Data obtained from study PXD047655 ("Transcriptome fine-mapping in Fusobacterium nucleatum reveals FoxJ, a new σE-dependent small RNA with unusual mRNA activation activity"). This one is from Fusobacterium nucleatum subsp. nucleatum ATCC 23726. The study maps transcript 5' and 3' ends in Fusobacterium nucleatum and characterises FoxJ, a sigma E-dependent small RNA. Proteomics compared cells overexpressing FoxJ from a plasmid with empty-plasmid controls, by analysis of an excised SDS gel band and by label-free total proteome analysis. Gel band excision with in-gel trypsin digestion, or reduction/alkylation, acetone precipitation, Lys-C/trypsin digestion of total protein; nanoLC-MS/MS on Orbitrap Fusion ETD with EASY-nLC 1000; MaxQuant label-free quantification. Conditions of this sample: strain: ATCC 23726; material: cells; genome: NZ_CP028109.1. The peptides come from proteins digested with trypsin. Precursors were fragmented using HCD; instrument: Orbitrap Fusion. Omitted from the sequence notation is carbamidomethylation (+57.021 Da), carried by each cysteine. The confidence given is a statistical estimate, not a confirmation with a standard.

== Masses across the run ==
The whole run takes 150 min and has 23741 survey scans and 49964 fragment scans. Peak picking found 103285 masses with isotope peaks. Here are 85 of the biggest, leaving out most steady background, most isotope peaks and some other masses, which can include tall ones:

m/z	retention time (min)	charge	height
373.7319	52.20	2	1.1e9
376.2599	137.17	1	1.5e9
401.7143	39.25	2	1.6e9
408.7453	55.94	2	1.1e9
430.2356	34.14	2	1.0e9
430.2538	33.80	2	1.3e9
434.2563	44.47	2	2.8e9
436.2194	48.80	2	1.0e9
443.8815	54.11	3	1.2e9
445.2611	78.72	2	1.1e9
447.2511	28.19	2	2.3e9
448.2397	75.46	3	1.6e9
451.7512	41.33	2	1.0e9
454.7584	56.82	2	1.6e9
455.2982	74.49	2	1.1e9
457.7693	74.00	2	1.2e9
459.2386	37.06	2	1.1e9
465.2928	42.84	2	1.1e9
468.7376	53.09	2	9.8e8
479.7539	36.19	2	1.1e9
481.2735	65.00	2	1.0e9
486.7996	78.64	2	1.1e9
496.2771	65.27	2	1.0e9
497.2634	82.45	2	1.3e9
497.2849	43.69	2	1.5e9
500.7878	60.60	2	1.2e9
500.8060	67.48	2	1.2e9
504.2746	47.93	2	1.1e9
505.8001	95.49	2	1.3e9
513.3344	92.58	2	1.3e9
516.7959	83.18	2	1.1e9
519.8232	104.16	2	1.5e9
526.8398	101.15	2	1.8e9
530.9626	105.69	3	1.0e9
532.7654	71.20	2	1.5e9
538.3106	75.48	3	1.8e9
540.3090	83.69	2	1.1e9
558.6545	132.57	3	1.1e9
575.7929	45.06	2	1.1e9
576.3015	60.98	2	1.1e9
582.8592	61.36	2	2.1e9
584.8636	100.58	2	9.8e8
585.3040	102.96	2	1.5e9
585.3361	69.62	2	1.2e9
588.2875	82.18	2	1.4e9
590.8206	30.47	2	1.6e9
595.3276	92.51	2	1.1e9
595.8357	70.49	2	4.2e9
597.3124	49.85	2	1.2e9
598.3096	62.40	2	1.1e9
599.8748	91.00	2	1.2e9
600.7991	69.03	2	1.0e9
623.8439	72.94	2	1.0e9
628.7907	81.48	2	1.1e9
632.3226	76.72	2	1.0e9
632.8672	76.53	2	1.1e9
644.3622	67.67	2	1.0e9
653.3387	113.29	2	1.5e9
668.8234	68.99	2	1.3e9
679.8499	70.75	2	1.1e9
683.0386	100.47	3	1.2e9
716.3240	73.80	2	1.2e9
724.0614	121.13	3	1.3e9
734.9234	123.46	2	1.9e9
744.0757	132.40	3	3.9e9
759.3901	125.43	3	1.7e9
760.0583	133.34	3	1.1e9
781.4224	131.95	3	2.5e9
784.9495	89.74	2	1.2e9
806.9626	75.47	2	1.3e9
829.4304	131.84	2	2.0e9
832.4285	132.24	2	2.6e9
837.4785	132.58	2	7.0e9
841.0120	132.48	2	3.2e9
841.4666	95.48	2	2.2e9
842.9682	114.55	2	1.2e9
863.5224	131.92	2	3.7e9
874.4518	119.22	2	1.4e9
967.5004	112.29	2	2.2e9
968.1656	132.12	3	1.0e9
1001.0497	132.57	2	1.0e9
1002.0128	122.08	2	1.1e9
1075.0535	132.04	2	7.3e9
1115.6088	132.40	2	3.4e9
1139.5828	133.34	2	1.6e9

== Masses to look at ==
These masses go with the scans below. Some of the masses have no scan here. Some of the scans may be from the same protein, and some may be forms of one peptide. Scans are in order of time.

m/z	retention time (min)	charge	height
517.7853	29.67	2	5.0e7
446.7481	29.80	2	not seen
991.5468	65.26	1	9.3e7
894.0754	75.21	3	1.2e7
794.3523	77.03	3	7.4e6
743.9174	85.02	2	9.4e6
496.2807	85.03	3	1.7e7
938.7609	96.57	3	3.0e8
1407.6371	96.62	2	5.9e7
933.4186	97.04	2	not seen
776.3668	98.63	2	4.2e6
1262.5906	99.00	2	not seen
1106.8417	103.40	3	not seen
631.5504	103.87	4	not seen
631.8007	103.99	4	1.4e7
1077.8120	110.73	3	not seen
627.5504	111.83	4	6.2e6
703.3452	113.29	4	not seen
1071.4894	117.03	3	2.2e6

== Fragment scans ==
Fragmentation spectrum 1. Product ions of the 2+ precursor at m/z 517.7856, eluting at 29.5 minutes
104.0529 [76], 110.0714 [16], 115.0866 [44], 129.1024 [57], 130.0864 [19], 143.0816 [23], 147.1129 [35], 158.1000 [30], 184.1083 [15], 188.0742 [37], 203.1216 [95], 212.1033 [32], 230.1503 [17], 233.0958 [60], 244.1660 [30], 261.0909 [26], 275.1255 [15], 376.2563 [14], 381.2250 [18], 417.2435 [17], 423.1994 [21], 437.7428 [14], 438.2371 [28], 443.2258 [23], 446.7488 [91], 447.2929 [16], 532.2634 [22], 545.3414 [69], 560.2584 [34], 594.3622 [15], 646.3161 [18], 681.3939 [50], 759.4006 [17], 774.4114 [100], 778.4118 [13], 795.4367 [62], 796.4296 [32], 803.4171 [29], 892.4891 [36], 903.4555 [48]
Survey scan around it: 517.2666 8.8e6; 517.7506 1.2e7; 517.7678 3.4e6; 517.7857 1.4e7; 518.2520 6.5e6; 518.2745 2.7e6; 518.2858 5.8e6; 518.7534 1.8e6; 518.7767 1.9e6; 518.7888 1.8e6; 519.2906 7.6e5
Possible sequences:
1. AAPNSFATKK - 99%
From: Pyruvate synthase (nifJ, D5RD18)
Fragment ions: {"a2": 115.0866, "y1-H2O": 129.1024, "y1-NH3": 130.0864, "b2": 143.0816, "y1": 147.1129, "y3": 376.2563, "b5-H2O": 423.1994, "y8-H2O^2": 437.7428, "y8-NH3^2": 438.2371, "y8^2": 446.7488, "y4": 447.2929, "y5": 594.3622, "y6": 681.3939, "y7-NH3": 778.4118, "y7": 795.4367, "y8": 892.4891}

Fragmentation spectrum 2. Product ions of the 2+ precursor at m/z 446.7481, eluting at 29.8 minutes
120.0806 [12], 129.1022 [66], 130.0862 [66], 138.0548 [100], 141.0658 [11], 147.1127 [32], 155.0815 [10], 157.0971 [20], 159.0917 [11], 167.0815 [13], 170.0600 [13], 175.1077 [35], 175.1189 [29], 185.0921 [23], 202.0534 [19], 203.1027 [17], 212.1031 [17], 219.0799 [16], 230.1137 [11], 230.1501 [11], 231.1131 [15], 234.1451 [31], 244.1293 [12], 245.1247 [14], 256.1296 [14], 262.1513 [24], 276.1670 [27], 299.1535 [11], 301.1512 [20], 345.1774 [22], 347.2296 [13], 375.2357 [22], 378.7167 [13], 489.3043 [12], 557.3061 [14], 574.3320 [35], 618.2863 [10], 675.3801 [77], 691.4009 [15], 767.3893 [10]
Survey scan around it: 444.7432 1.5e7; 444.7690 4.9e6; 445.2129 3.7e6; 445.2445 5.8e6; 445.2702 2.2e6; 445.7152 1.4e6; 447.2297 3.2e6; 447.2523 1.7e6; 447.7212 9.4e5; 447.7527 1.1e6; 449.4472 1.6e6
Possible sequences:
1. PNSFATKK - 50%
From: Pyruvate synthase (nifJ, D5RD18), if the peptide is right
Fragment ions: {"immonium F": 120.0806, "y1-H2O": 129.1022, "y1-NH3": 130.0862, "y1": 147.1127, "b2": 212.1031, "b6": 618.2863}

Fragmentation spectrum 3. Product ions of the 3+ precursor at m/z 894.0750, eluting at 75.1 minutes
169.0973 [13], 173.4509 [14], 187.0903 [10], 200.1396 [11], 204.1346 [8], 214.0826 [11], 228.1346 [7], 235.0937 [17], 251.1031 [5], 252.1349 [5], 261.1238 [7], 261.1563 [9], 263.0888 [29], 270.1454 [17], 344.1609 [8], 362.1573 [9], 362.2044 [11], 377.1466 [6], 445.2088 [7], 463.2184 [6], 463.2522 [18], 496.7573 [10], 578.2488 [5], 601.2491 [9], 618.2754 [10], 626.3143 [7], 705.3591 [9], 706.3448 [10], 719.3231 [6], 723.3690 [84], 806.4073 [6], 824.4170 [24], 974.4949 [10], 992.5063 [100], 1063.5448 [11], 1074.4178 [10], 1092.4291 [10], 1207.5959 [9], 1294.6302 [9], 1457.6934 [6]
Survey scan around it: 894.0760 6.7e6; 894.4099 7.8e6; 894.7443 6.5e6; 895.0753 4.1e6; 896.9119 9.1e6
Possible sequences:
1. MMVANATGCSSIYSGSAPATPYTTNK - 99%
From: Pyruvate synthase (nifJ, D5RD18)
Fragment ions: {"internal AP": 169.0973, "a2": 235.0937, "internal YS": 251.1031, "internal PAT-H2O": 252.1349, "internal PY": 261.1238, "y2": 261.1563, "b2": 263.0888, "internal PAT": 270.1454, "b3": 362.1573, "y3": 362.2044, "internal TPYT": 463.2184, "y4": 463.2522, "y9^2": 496.7573, "b6-NH3": 601.2491, "b6": 618.2754, "y5": 626.3143, "y6-H2O": 705.3591, "y6-NH3": 706.3448, "b7": 719.3231, "y6": 723.3690, "y7-H2O": 806.4073, "y7": 824.4170, "y9-H2O": 974.4949, "y9": 992.5063, "y10": 1063.5448, "b11-H2O": 1092.4291, "y12": 1207.5959, "y13": 1294.6302, "y14": 1457.6934}

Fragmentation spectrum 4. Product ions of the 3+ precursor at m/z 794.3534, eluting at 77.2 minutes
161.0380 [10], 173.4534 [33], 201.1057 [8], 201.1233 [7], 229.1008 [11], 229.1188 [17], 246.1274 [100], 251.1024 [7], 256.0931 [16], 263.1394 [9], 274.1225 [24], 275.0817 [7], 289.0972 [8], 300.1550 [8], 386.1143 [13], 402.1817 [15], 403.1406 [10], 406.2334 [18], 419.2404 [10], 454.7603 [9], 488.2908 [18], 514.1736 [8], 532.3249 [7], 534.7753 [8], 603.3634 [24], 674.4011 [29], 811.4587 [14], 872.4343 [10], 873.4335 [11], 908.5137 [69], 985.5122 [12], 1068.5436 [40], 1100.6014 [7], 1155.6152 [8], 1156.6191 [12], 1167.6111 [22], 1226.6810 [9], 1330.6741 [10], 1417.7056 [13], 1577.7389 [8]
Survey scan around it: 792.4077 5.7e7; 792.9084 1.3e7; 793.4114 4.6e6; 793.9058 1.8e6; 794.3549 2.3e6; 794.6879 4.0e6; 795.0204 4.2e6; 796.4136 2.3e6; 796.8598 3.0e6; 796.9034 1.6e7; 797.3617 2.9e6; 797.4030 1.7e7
Possible sequences:
1. CIQCNQCSYVCPHAAIRPF - 99%
From: Pyruvate synthase (nifJ, D5RD18)
Fragment ions: {"a2": 246.1274, "internal SY": 251.1024, "y2": 263.1394, "b2": 274.1225, "internal CN": 275.0817, "internal QC": 289.0972, "b3": 402.1817, "internal QCN": 403.1406, "y7^2": 406.2334, "y3": 419.2404, "y8^2": 454.7603, "y4": 532.3249, "y9^2": 534.7753, "y5": 603.3634, "y6": 674.4011, "y7": 811.4587, "y8": 908.5137, "y9": 1068.5436, "y10": 1167.6111, "y11": 1330.6741, "y12": 1417.7056, "y13": 1577.7389}

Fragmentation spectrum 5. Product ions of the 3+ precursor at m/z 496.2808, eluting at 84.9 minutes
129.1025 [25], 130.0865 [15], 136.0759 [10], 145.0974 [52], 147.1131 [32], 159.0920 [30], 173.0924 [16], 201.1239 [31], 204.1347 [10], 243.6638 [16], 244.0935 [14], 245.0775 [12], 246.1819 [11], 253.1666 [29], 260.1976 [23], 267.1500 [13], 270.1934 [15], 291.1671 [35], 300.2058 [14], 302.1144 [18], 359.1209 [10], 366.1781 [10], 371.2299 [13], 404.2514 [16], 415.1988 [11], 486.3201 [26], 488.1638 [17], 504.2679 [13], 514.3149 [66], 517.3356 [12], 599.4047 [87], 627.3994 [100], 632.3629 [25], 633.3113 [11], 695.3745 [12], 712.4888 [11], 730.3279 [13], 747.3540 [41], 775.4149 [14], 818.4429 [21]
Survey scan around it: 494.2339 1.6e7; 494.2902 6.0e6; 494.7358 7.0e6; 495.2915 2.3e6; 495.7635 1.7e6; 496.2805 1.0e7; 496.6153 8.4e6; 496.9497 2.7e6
Possible sequences:
1. IRPFLINEDELK - 99%
From: Pyruvate synthase (nifJ, D5RD18)
Fragment ions: {"y1-H2O": 129.1025, "y1-NH3": 130.0865, "y1": 147.1131, "b2-NH3": 253.1666, "y2": 260.1976, "b2": 270.1934, "internal NED": 359.1209, "y3-H2O": 371.2299, "a4": 486.3201, "internal NEDE": 488.1638, "y4": 504.2679, "b4": 514.3149, "a5": 599.4047, "b5": 627.3994, "y5": 633.3113, "y6-NH3": 730.3279, "y6": 747.3540}

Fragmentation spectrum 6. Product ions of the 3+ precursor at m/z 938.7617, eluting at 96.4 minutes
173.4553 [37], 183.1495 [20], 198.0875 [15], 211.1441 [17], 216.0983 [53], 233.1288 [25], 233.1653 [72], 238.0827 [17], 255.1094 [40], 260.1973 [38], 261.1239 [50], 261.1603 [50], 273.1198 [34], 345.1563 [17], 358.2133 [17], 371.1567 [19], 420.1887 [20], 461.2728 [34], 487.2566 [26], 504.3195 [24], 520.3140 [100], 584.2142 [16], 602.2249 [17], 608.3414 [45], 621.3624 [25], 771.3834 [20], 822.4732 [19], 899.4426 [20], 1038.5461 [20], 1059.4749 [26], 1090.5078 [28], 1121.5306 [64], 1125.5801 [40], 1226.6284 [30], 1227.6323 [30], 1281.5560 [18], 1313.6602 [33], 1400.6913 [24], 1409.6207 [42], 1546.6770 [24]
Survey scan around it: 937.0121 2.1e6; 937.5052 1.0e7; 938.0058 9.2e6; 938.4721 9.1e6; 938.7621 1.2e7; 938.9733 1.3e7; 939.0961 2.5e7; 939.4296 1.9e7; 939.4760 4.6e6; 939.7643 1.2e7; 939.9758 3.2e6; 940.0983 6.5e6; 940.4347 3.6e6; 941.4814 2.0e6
Possible sequences:
1. GSQFSQPLFEFHGACPGCGETPYIK - 90%
From: Pyruvate synthase (nifJ, D5RD18)
Fragment ions: {"b3-H2O": 255.1094, "y2": 260.1973, "b3": 273.1198, "internal PLF": 358.2133, "b4": 420.1887, "internal PLFE": 487.2566, "y4": 520.3140, "internal PGCGET": 602.2249, "y5": 621.3624, "internal PLFEFH": 771.3834, "y19^2": 1090.5078, "b10": 1121.5306, "y11": 1281.5560, "y13": 1409.6207, "y14": 1546.6770}
Probable second peptide in the scan: FLTNSSTSTDTLFNSIK [z=2] - b2 261.1603, y4 461.2728, y5 608.3414, y7 822.4732, y9 1038.5461, y10 1125.5801, y11 1226.6284, y12 1313.6602, y13 1400.6913

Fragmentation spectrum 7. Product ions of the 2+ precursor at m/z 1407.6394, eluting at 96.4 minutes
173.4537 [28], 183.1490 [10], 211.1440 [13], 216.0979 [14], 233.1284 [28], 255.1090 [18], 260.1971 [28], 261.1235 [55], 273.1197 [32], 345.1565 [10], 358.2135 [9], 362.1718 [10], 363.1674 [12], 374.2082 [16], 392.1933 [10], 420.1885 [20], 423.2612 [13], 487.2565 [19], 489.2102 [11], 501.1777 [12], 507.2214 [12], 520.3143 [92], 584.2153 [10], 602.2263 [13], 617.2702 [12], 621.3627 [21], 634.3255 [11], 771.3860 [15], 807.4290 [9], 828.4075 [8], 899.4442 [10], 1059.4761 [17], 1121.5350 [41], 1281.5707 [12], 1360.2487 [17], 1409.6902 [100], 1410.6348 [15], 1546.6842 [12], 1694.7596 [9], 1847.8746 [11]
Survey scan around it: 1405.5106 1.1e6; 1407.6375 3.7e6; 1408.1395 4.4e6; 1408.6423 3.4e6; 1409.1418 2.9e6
The same neutral mass as scan 6, at another charge and at about the same time. The peaks in common include scan 6's b3, b4, b10, y2, y4, y5, y11 and y14.
Possible sequences:
1. GSQFSQPLFEFHGACPGCGETPYIK - 90%
From: Pyruvate synthase (nifJ, D5RD18)
Fragment ions: {"internal PL-CO": 183.1490, "internal PL": 211.1440, "internal SQ": 216.0979, "internal PY-CO": 233.1284, "b3-H2O": 255.1090, "y2": 260.1971, "internal PY": 261.1235, "b3": 273.1197, "internal SQF-H2O": 345.1565, "internal PLF": 358.2135, "internal TPY": 362.1718, "internal SQF": 363.1674, "internal PYI": 374.2082, "a4": 392.1933, "b4": 420.1885, "y3": 423.2612, "internal PLFE": 487.2565, "b5-H2O": 489.2102, "internal PGCGE": 501.1777, "b5": 507.2214, "y4": 520.3143, "internal PGCGET": 602.2263, "b6-H2O": 617.2702, "y5": 621.3627, "internal PLFEF": 634.3255, "internal PLFEFH": 771.3860, "y7": 807.4290, "b10": 1121.5350, "y11": 1281.5707, "y14": 1546.6842}

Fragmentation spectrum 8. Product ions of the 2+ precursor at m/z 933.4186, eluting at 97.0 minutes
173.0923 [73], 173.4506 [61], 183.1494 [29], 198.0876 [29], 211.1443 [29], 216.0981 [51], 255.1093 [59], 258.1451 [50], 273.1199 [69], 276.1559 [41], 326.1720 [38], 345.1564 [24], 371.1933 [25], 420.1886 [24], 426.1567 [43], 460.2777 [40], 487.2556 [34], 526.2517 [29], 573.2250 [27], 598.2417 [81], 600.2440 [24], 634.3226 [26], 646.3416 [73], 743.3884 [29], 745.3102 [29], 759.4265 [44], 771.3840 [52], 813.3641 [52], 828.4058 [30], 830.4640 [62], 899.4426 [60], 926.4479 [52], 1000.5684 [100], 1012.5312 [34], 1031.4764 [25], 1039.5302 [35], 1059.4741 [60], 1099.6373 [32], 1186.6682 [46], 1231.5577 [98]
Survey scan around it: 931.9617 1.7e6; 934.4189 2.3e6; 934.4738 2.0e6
Against scan 6, the neutral mass is about 948.44 Da lighter. The peaks in common include scan 6's b3 and b4. Shifted by that mass: scan 6's y14 to 598.2417 (y6 here).
Possible sequences:
1. GSQFSQPLFEFHGACPG - 90%
From: Pyruvate synthase (nifJ, D5RD18)
Fragment ions: {"y2": 173.0923, "b3-H2O": 255.1093, "b3": 273.1199, "b4": 420.1886, "internal HGAC": 426.1567, "internal PLFE": 487.2556, "y6": 598.2417, "internal PLFEF": 634.3226, "y7": 745.3102, "internal PLFEFH": 771.3840, "y11": 1231.5577}

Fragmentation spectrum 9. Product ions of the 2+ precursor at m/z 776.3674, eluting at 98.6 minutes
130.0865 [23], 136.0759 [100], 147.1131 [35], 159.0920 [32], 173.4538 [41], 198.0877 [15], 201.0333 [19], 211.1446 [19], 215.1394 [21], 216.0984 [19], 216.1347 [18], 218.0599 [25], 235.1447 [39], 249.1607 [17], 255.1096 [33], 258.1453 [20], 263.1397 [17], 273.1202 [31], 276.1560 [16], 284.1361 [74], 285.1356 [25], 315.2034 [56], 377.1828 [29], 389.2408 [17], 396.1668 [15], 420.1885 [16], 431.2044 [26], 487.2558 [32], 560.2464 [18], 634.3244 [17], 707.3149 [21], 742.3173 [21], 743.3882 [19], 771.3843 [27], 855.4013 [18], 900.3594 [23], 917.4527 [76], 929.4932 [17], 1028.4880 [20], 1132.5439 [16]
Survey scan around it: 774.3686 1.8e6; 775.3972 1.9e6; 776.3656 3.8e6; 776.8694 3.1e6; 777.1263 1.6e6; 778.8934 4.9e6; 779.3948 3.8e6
Compared with scan 8, the neutral mass is about 314.10 Da lighter. Shared peaks include scan 8's b3 and b4. Shifted by that mass: scan 8's y6 to 284.1361 (y3 here), y7 to 431.2044 (y4 here), y11 to 917.4527 (y8 here).
Possible sequences:
1. GSQFSQPLFEFHGA - 99%
From: Pyruvate synthase (nifJ, D5RD18)
Fragment ions: {"b3-H2O": 255.1096, "b3": 273.1202, "y3": 284.1361, "b4": 420.1885, "y4": 431.2044, "internal PLFE": 487.2558, "y5": 560.2464, "internal PLFEF": 634.3244, "y6": 707.3149, "internal PLFEFH": 771.3843, "y8": 917.4527, "y9-NH3": 1028.4880, "y10": 1132.5439}

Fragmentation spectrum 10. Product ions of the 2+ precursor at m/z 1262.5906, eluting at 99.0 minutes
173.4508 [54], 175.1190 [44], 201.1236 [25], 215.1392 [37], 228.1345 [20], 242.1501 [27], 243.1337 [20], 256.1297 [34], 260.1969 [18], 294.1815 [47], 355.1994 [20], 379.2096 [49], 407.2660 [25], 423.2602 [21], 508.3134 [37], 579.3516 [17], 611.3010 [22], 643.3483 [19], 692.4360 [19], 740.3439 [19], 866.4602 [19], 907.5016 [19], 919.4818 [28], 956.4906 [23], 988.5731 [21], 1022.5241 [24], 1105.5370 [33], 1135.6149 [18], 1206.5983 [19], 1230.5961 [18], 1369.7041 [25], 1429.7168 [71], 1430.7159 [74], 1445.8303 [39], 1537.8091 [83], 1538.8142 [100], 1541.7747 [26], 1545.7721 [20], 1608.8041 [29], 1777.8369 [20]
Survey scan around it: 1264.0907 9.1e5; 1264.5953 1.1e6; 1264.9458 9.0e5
Possible sequences:
1. IQHTMEENM(+15.99)DKVDEDIATLFK at M+1 - 85%
From: Pyruvate synthase (nifJ, D5RD18)
Fragment ions: {"b2": 242.1501, "y2": 294.1815, "b3": 379.2096, "y3": 407.2660, "y4": 508.3134, "y5": 579.3516, "b5": 611.3010, "y6": 692.4360, "b6": 740.3439, "y8-NH3": 919.4818}

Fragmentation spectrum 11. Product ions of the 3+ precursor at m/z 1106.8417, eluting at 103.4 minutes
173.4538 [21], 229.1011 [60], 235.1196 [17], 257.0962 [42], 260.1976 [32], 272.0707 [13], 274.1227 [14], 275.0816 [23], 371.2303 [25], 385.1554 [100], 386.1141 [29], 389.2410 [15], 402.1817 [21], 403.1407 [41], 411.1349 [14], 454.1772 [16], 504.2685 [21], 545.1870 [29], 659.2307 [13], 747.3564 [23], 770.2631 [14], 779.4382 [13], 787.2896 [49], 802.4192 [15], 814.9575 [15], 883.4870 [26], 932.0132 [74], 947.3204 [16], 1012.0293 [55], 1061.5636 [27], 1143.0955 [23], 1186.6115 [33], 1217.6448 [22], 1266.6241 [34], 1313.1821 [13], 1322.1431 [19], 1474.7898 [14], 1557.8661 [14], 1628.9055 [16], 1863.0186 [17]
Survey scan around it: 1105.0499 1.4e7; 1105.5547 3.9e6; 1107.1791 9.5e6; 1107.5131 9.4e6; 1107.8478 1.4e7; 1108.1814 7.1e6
Possible sequences:
1. CIQCNQ(-17.03)CSYVCPHAAIRPFLINEDELK - 30%
2. CIQCN(-17.03)QCSYVCPHAAIRPFLINEDELK - 25%
3. CIQ(-17.03)CNQCSYVCPHAAIRPFLINEDELK - 20%
Positional isomers that this scan does not fully resolve.
From: Pyruvate synthase (nifJ, D5RD18), if the peptide is right
Fragment ions, taking the likeliest candidate: {"internal PH": 235.1196, "y2": 260.1976, "internal Q(-17.03)C": 272.0707, "b2": 274.1227, "internal CN": 275.0816, "y3-H2O": 371.2303, "b3-NH3": 385.1554, "internal CNQ(-17.03)": 386.1141, "y3": 389.2410, "b3": 402.1817, "internal QCN": 403.1407, "internal CSY": 411.1349, "y4": 504.2685, "b4-NH3": 545.1870, "b5-NH3": 659.2307, "y6": 747.3564, "b6-NH3": 770.2631, "y13^2": 779.4382, "b6": 787.2896, "y14^2": 814.9575, "y15^2": 883.4870, "y16^2": 932.0132, "b7": 947.3204, "y17^2": 1012.0293, "y18^2": 1061.5636, "y19^2": 1143.0955, "y20^2": 1186.6115, "y10": 1217.6448, "y21^2": 1266.6241, "y22^2": 1322.1431, "y13": 1557.8661, "y14": 1628.9055, "y16": 1863.0186}

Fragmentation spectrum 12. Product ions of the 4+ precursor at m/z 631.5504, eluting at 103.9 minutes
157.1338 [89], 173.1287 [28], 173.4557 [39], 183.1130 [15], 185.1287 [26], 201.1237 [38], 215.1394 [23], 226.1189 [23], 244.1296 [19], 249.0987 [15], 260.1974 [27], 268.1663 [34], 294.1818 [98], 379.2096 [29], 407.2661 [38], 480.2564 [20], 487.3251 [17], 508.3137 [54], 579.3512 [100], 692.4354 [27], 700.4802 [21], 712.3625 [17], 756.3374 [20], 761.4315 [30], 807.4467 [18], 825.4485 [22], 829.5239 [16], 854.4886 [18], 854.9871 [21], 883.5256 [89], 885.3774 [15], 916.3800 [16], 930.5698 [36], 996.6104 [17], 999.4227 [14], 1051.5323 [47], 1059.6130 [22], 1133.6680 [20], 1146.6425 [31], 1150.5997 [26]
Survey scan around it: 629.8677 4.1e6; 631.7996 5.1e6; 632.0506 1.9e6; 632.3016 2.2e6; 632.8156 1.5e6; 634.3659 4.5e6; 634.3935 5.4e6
Possible sequences:
1. IQHTM(+15.99)EENMDKVDEDIATLFK - 99%
From: Pyruvate synthase (nifJ, D5RD18)
Fragment ions: {"internal IA-CO": 157.1338, "internal IA": 185.1287, "internal TL": 215.1394, "internal DK": 244.1296, "y2": 294.1818, "b3": 379.2096, "y3": 407.2661, "b4": 480.2564, "y4": 508.3137, "y5": 579.3512, "y6": 692.4354, "b6": 756.3374, "b7": 885.3774, "b15^2": 916.3800, "b8": 999.4227, "y9": 1051.5323, "y10": 1150.5997}

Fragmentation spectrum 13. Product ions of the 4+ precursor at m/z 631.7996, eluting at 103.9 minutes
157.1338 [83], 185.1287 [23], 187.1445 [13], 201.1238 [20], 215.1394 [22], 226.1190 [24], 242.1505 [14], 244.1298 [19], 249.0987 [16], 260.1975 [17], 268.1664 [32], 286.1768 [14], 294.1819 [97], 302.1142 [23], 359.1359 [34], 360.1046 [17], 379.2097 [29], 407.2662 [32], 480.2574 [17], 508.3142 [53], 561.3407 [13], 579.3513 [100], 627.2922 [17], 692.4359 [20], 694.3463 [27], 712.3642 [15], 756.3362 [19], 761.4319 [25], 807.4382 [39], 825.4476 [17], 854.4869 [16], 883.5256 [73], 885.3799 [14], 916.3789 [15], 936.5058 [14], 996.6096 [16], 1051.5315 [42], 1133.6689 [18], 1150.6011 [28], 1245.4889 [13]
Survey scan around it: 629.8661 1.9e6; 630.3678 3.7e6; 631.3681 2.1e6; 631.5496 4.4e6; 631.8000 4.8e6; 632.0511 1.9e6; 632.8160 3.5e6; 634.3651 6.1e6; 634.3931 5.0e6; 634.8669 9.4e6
Possible sequences:
1. IQHTM(+15.99)EENMDKVDEDIATLFK at M+1 - 99%
From: Pyruvate synthase (nifJ, D5RD18)
Fragment ions: {"internal IA-CO": 157.1338, "internal IA": 185.1287, "internal TL-CO": 187.1445, "internal TL": 215.1394, "b2": 242.1505, "internal DK": 244.1298, "internal IAT-H2O": 268.1664, "internal IAT": 286.1768, "y2": 294.1819, "internal DED": 360.1046, "b3": 379.2097, "y3": 407.2662, "b4": 480.2574, "y4": 508.3142, "y5-H2O": 561.3407, "y5": 579.3513, "b5": 627.2922, "y6": 692.4359, "b6": 756.3362, "b7": 885.3799, "b15^2": 916.3789, "y8": 936.5058, "y9": 1051.5315, "y10": 1150.6011, "b10": 1245.4889}

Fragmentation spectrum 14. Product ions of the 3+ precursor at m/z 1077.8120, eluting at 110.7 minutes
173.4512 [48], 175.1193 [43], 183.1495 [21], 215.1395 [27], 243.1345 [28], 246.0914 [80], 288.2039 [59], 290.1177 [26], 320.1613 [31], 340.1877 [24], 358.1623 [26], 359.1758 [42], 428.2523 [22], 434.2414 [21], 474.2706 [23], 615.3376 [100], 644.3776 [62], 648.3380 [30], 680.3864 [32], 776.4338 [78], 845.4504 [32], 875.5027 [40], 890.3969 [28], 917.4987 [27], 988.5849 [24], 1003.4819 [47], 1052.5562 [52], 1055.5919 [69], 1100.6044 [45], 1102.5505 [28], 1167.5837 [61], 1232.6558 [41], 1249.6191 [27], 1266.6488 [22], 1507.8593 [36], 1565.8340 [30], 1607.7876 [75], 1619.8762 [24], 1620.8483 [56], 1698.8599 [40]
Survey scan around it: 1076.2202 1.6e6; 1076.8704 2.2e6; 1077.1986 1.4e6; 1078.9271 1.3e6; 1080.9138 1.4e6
Possible sequences:
1. N(+0.98)GEGPSWGSSLFEDNAEYGFGM(+15.99)HVGVEALR at M+2 - 45%
2. NGEGPSWGSSLFEDN(+0.98)AEYGFGM(+15.99)HVGVEALR at M+2 - 10%
From: Pyruvate synthase (nifJ, D5RD18), if the peptide is right
Fragment ions, taking the likeliest candidate: {"y1": 175.1193, "y2": 288.2039, "y6": 644.3776}

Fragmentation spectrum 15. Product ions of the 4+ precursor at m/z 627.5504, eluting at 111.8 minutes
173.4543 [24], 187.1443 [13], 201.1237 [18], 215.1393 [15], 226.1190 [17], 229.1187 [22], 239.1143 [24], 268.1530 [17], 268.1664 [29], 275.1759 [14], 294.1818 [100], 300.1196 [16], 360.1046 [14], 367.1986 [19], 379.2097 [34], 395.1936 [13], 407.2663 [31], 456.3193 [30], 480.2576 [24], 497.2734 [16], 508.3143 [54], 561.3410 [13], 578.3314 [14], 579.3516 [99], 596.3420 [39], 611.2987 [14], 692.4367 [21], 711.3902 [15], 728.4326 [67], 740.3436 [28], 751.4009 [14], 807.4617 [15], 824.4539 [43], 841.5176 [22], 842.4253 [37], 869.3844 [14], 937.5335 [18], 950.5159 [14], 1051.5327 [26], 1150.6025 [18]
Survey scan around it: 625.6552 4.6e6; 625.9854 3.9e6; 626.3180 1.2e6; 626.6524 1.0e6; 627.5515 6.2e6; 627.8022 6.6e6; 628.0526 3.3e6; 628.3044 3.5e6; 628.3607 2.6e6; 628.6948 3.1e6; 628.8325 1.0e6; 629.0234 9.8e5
Against scan 12, the neutral mass is about 16.00 Da lighter. Shared peaks include that scan's b4, y2, y3, y4, y5, y6, y9 and y10. Moved by the same mass: scan 12's b6 to 740.3436, b7 to 869.3844.
Possible sequences:
1. IQHTMEENMDKVDEDIATLFK - 99%
From: Pyruvate synthase (nifJ, D5RD18)
Fragment ions: {"internal TL-CO": 187.1443, "internal DI-CO": 201.1237, "internal TL": 215.1393, "internal DI": 229.1187, "internal HT": 239.1143, "y2": 294.1818, "internal DED": 360.1046, "b3": 379.2097, "y3": 407.2663, "b4": 480.2576, "y4": 508.3143, "y5-H2O": 561.3410, "y5": 579.3516, "b5": 611.2987, "y6": 692.4367, "b6": 740.3436, "y7": 807.4617, "b7": 869.3844, "y9": 1051.5327, "y10": 1150.6025}

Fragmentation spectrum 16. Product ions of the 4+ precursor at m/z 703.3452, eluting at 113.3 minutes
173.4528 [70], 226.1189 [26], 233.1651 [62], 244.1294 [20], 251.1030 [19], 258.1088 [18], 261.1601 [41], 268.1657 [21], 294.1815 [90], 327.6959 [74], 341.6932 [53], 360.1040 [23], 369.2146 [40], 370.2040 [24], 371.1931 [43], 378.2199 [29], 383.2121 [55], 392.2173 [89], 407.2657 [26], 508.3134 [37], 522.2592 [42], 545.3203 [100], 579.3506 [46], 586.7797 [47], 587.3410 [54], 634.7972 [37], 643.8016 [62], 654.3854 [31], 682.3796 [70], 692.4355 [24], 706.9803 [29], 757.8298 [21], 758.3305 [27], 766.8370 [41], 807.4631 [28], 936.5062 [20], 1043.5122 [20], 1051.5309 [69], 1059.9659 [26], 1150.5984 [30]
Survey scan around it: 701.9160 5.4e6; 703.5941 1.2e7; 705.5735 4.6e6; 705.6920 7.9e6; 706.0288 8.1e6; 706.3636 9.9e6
Relative to scan 15, the neutral mass is about 303.18 Da heavier. Recurring here: scan 15's y2, y3, y4, y5, y6, y7, y9 and y10. Shifted by that mass: scan 15's b3 to 682.3796 (b5 here), b6 to 1043.5122 (b8 here).
Possible sequences:
1. FRIQHTMEENMDKVDEDIATLFK - 99%
From: Pyruvate synthase (nifJ, D5RD18)
Fragment ions: {"internal LF-CO": 233.1651, "internal DK": 244.1294, "internal LF": 261.1601, "y2": 294.1815, "b5^2": 341.6932, "internal DED": 360.1040, "b6-H2O^2": 383.2121, "b6^2": 392.2173, "y3": 407.2657, "y4": 508.3134, "b8^2": 522.2592, "b4": 545.3203, "y5": 579.3506, "b9^2": 586.7797, "b10-H2O^2": 634.7972, "b10^2": 643.8016, "a5": 654.3854, "b5": 682.3796, "y6": 692.4355, "b17^3": 706.9803, "b12-H2O^2": 757.8298, "b12-H2O^2 isotope": 758.3305, "b12^2": 766.8370, "y7": 807.4631, "y8": 936.5062, "b8": 1043.5122, "y9": 1051.5309, "b17^2": 1059.9659, "y10": 1150.5984}

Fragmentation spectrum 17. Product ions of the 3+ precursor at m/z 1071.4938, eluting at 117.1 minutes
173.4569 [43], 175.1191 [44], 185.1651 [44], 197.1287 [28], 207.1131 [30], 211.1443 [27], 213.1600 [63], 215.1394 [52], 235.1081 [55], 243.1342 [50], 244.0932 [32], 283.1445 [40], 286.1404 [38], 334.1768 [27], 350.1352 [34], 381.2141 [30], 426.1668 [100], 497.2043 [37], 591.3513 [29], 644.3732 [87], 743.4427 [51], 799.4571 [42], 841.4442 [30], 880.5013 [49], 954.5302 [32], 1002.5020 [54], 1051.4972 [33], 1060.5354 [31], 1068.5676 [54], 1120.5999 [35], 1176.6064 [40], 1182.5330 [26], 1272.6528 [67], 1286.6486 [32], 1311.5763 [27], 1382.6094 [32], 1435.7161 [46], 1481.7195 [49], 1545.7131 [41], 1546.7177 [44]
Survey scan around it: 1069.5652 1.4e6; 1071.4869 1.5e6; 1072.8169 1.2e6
Possible sequences:
1. NGEGPSWGSSLFEDNAEYGFGMHVGVEALR - 60%
From: Pyruvate synthase (nifJ, D5RD18), if the peptide is right
Fragment ions: {"y1": 175.1191, "internal GEG": 244.0932, "internal GVE": 286.1404, "internal EYG": 350.1352, "internal EYGF": 497.2043, "y6": 644.3732, "y7": 743.4427, "y8": 880.5013, "y10": 1068.5676, "y12": 1272.6528, "y13": 1435.7161}

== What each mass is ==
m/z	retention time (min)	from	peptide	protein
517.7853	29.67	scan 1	AAPNSFATKK	nifJ
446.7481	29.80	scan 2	PNSFATKK (only a guess)	nifJ, if the peptide is right
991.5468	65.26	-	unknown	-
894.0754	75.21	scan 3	MMVANATGCSSIYSGSAPATPYTTNK	nifJ
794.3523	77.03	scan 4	CIQCNQCSYVCPHAAIRPF	nifJ
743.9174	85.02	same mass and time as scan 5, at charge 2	IRPFLINEDELK	nifJ
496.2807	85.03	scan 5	IRPFLINEDELK	nifJ
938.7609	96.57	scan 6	GSQFSQPLFEFHGACPGCGETPYIK	nifJ
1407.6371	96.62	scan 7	GSQFSQPLFEFHGACPGCGETPYIK	nifJ
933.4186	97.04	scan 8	GSQFSQPLFEFHGACPG	nifJ
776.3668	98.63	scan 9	GSQFSQPLFEFHGA	nifJ
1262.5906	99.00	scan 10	IQHTMEENM(+15.99)DKVDEDIATLFK at M+1	nifJ
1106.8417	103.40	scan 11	CIQCNQ(-17.03)CSYVCPHAAIRPFLINEDELK (only a guess)	nifJ, if the peptide is right
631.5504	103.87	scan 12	IQHTM(+15.99)EENMDKVDEDIATLFK	nifJ
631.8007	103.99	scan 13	IQHTM(+15.99)EENMDKVDEDIATLFK at M+1	nifJ
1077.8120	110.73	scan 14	N(+0.98)GEGPSWGSSLFEDNAEYGFGM(+15.99)HVGVEALR at M+2 (only a guess)	nifJ, if the peptide is right
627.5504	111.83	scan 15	IQHTMEENMDKVDEDIATLFK	nifJ
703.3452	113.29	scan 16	FRIQHTMEENMDKVDEDIATLFK	nifJ
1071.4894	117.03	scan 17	NGEGPSWGSSLFEDNAEYGFGMHVGVEALR (uncertain)	nifJ, if the peptide is right

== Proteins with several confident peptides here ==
- Scans 1, 3, 4, 5, 6, 7, 8, 9, 10, 12, 13, 15 and 16: 9 peptides of Pyruvate synthase (nifJ, D5RD18). These scans cover residues 699-735, 808-832, 842-867 and 898-920 of its 1188 residues. Scans 2, 11, 14 and 17 may belong here too.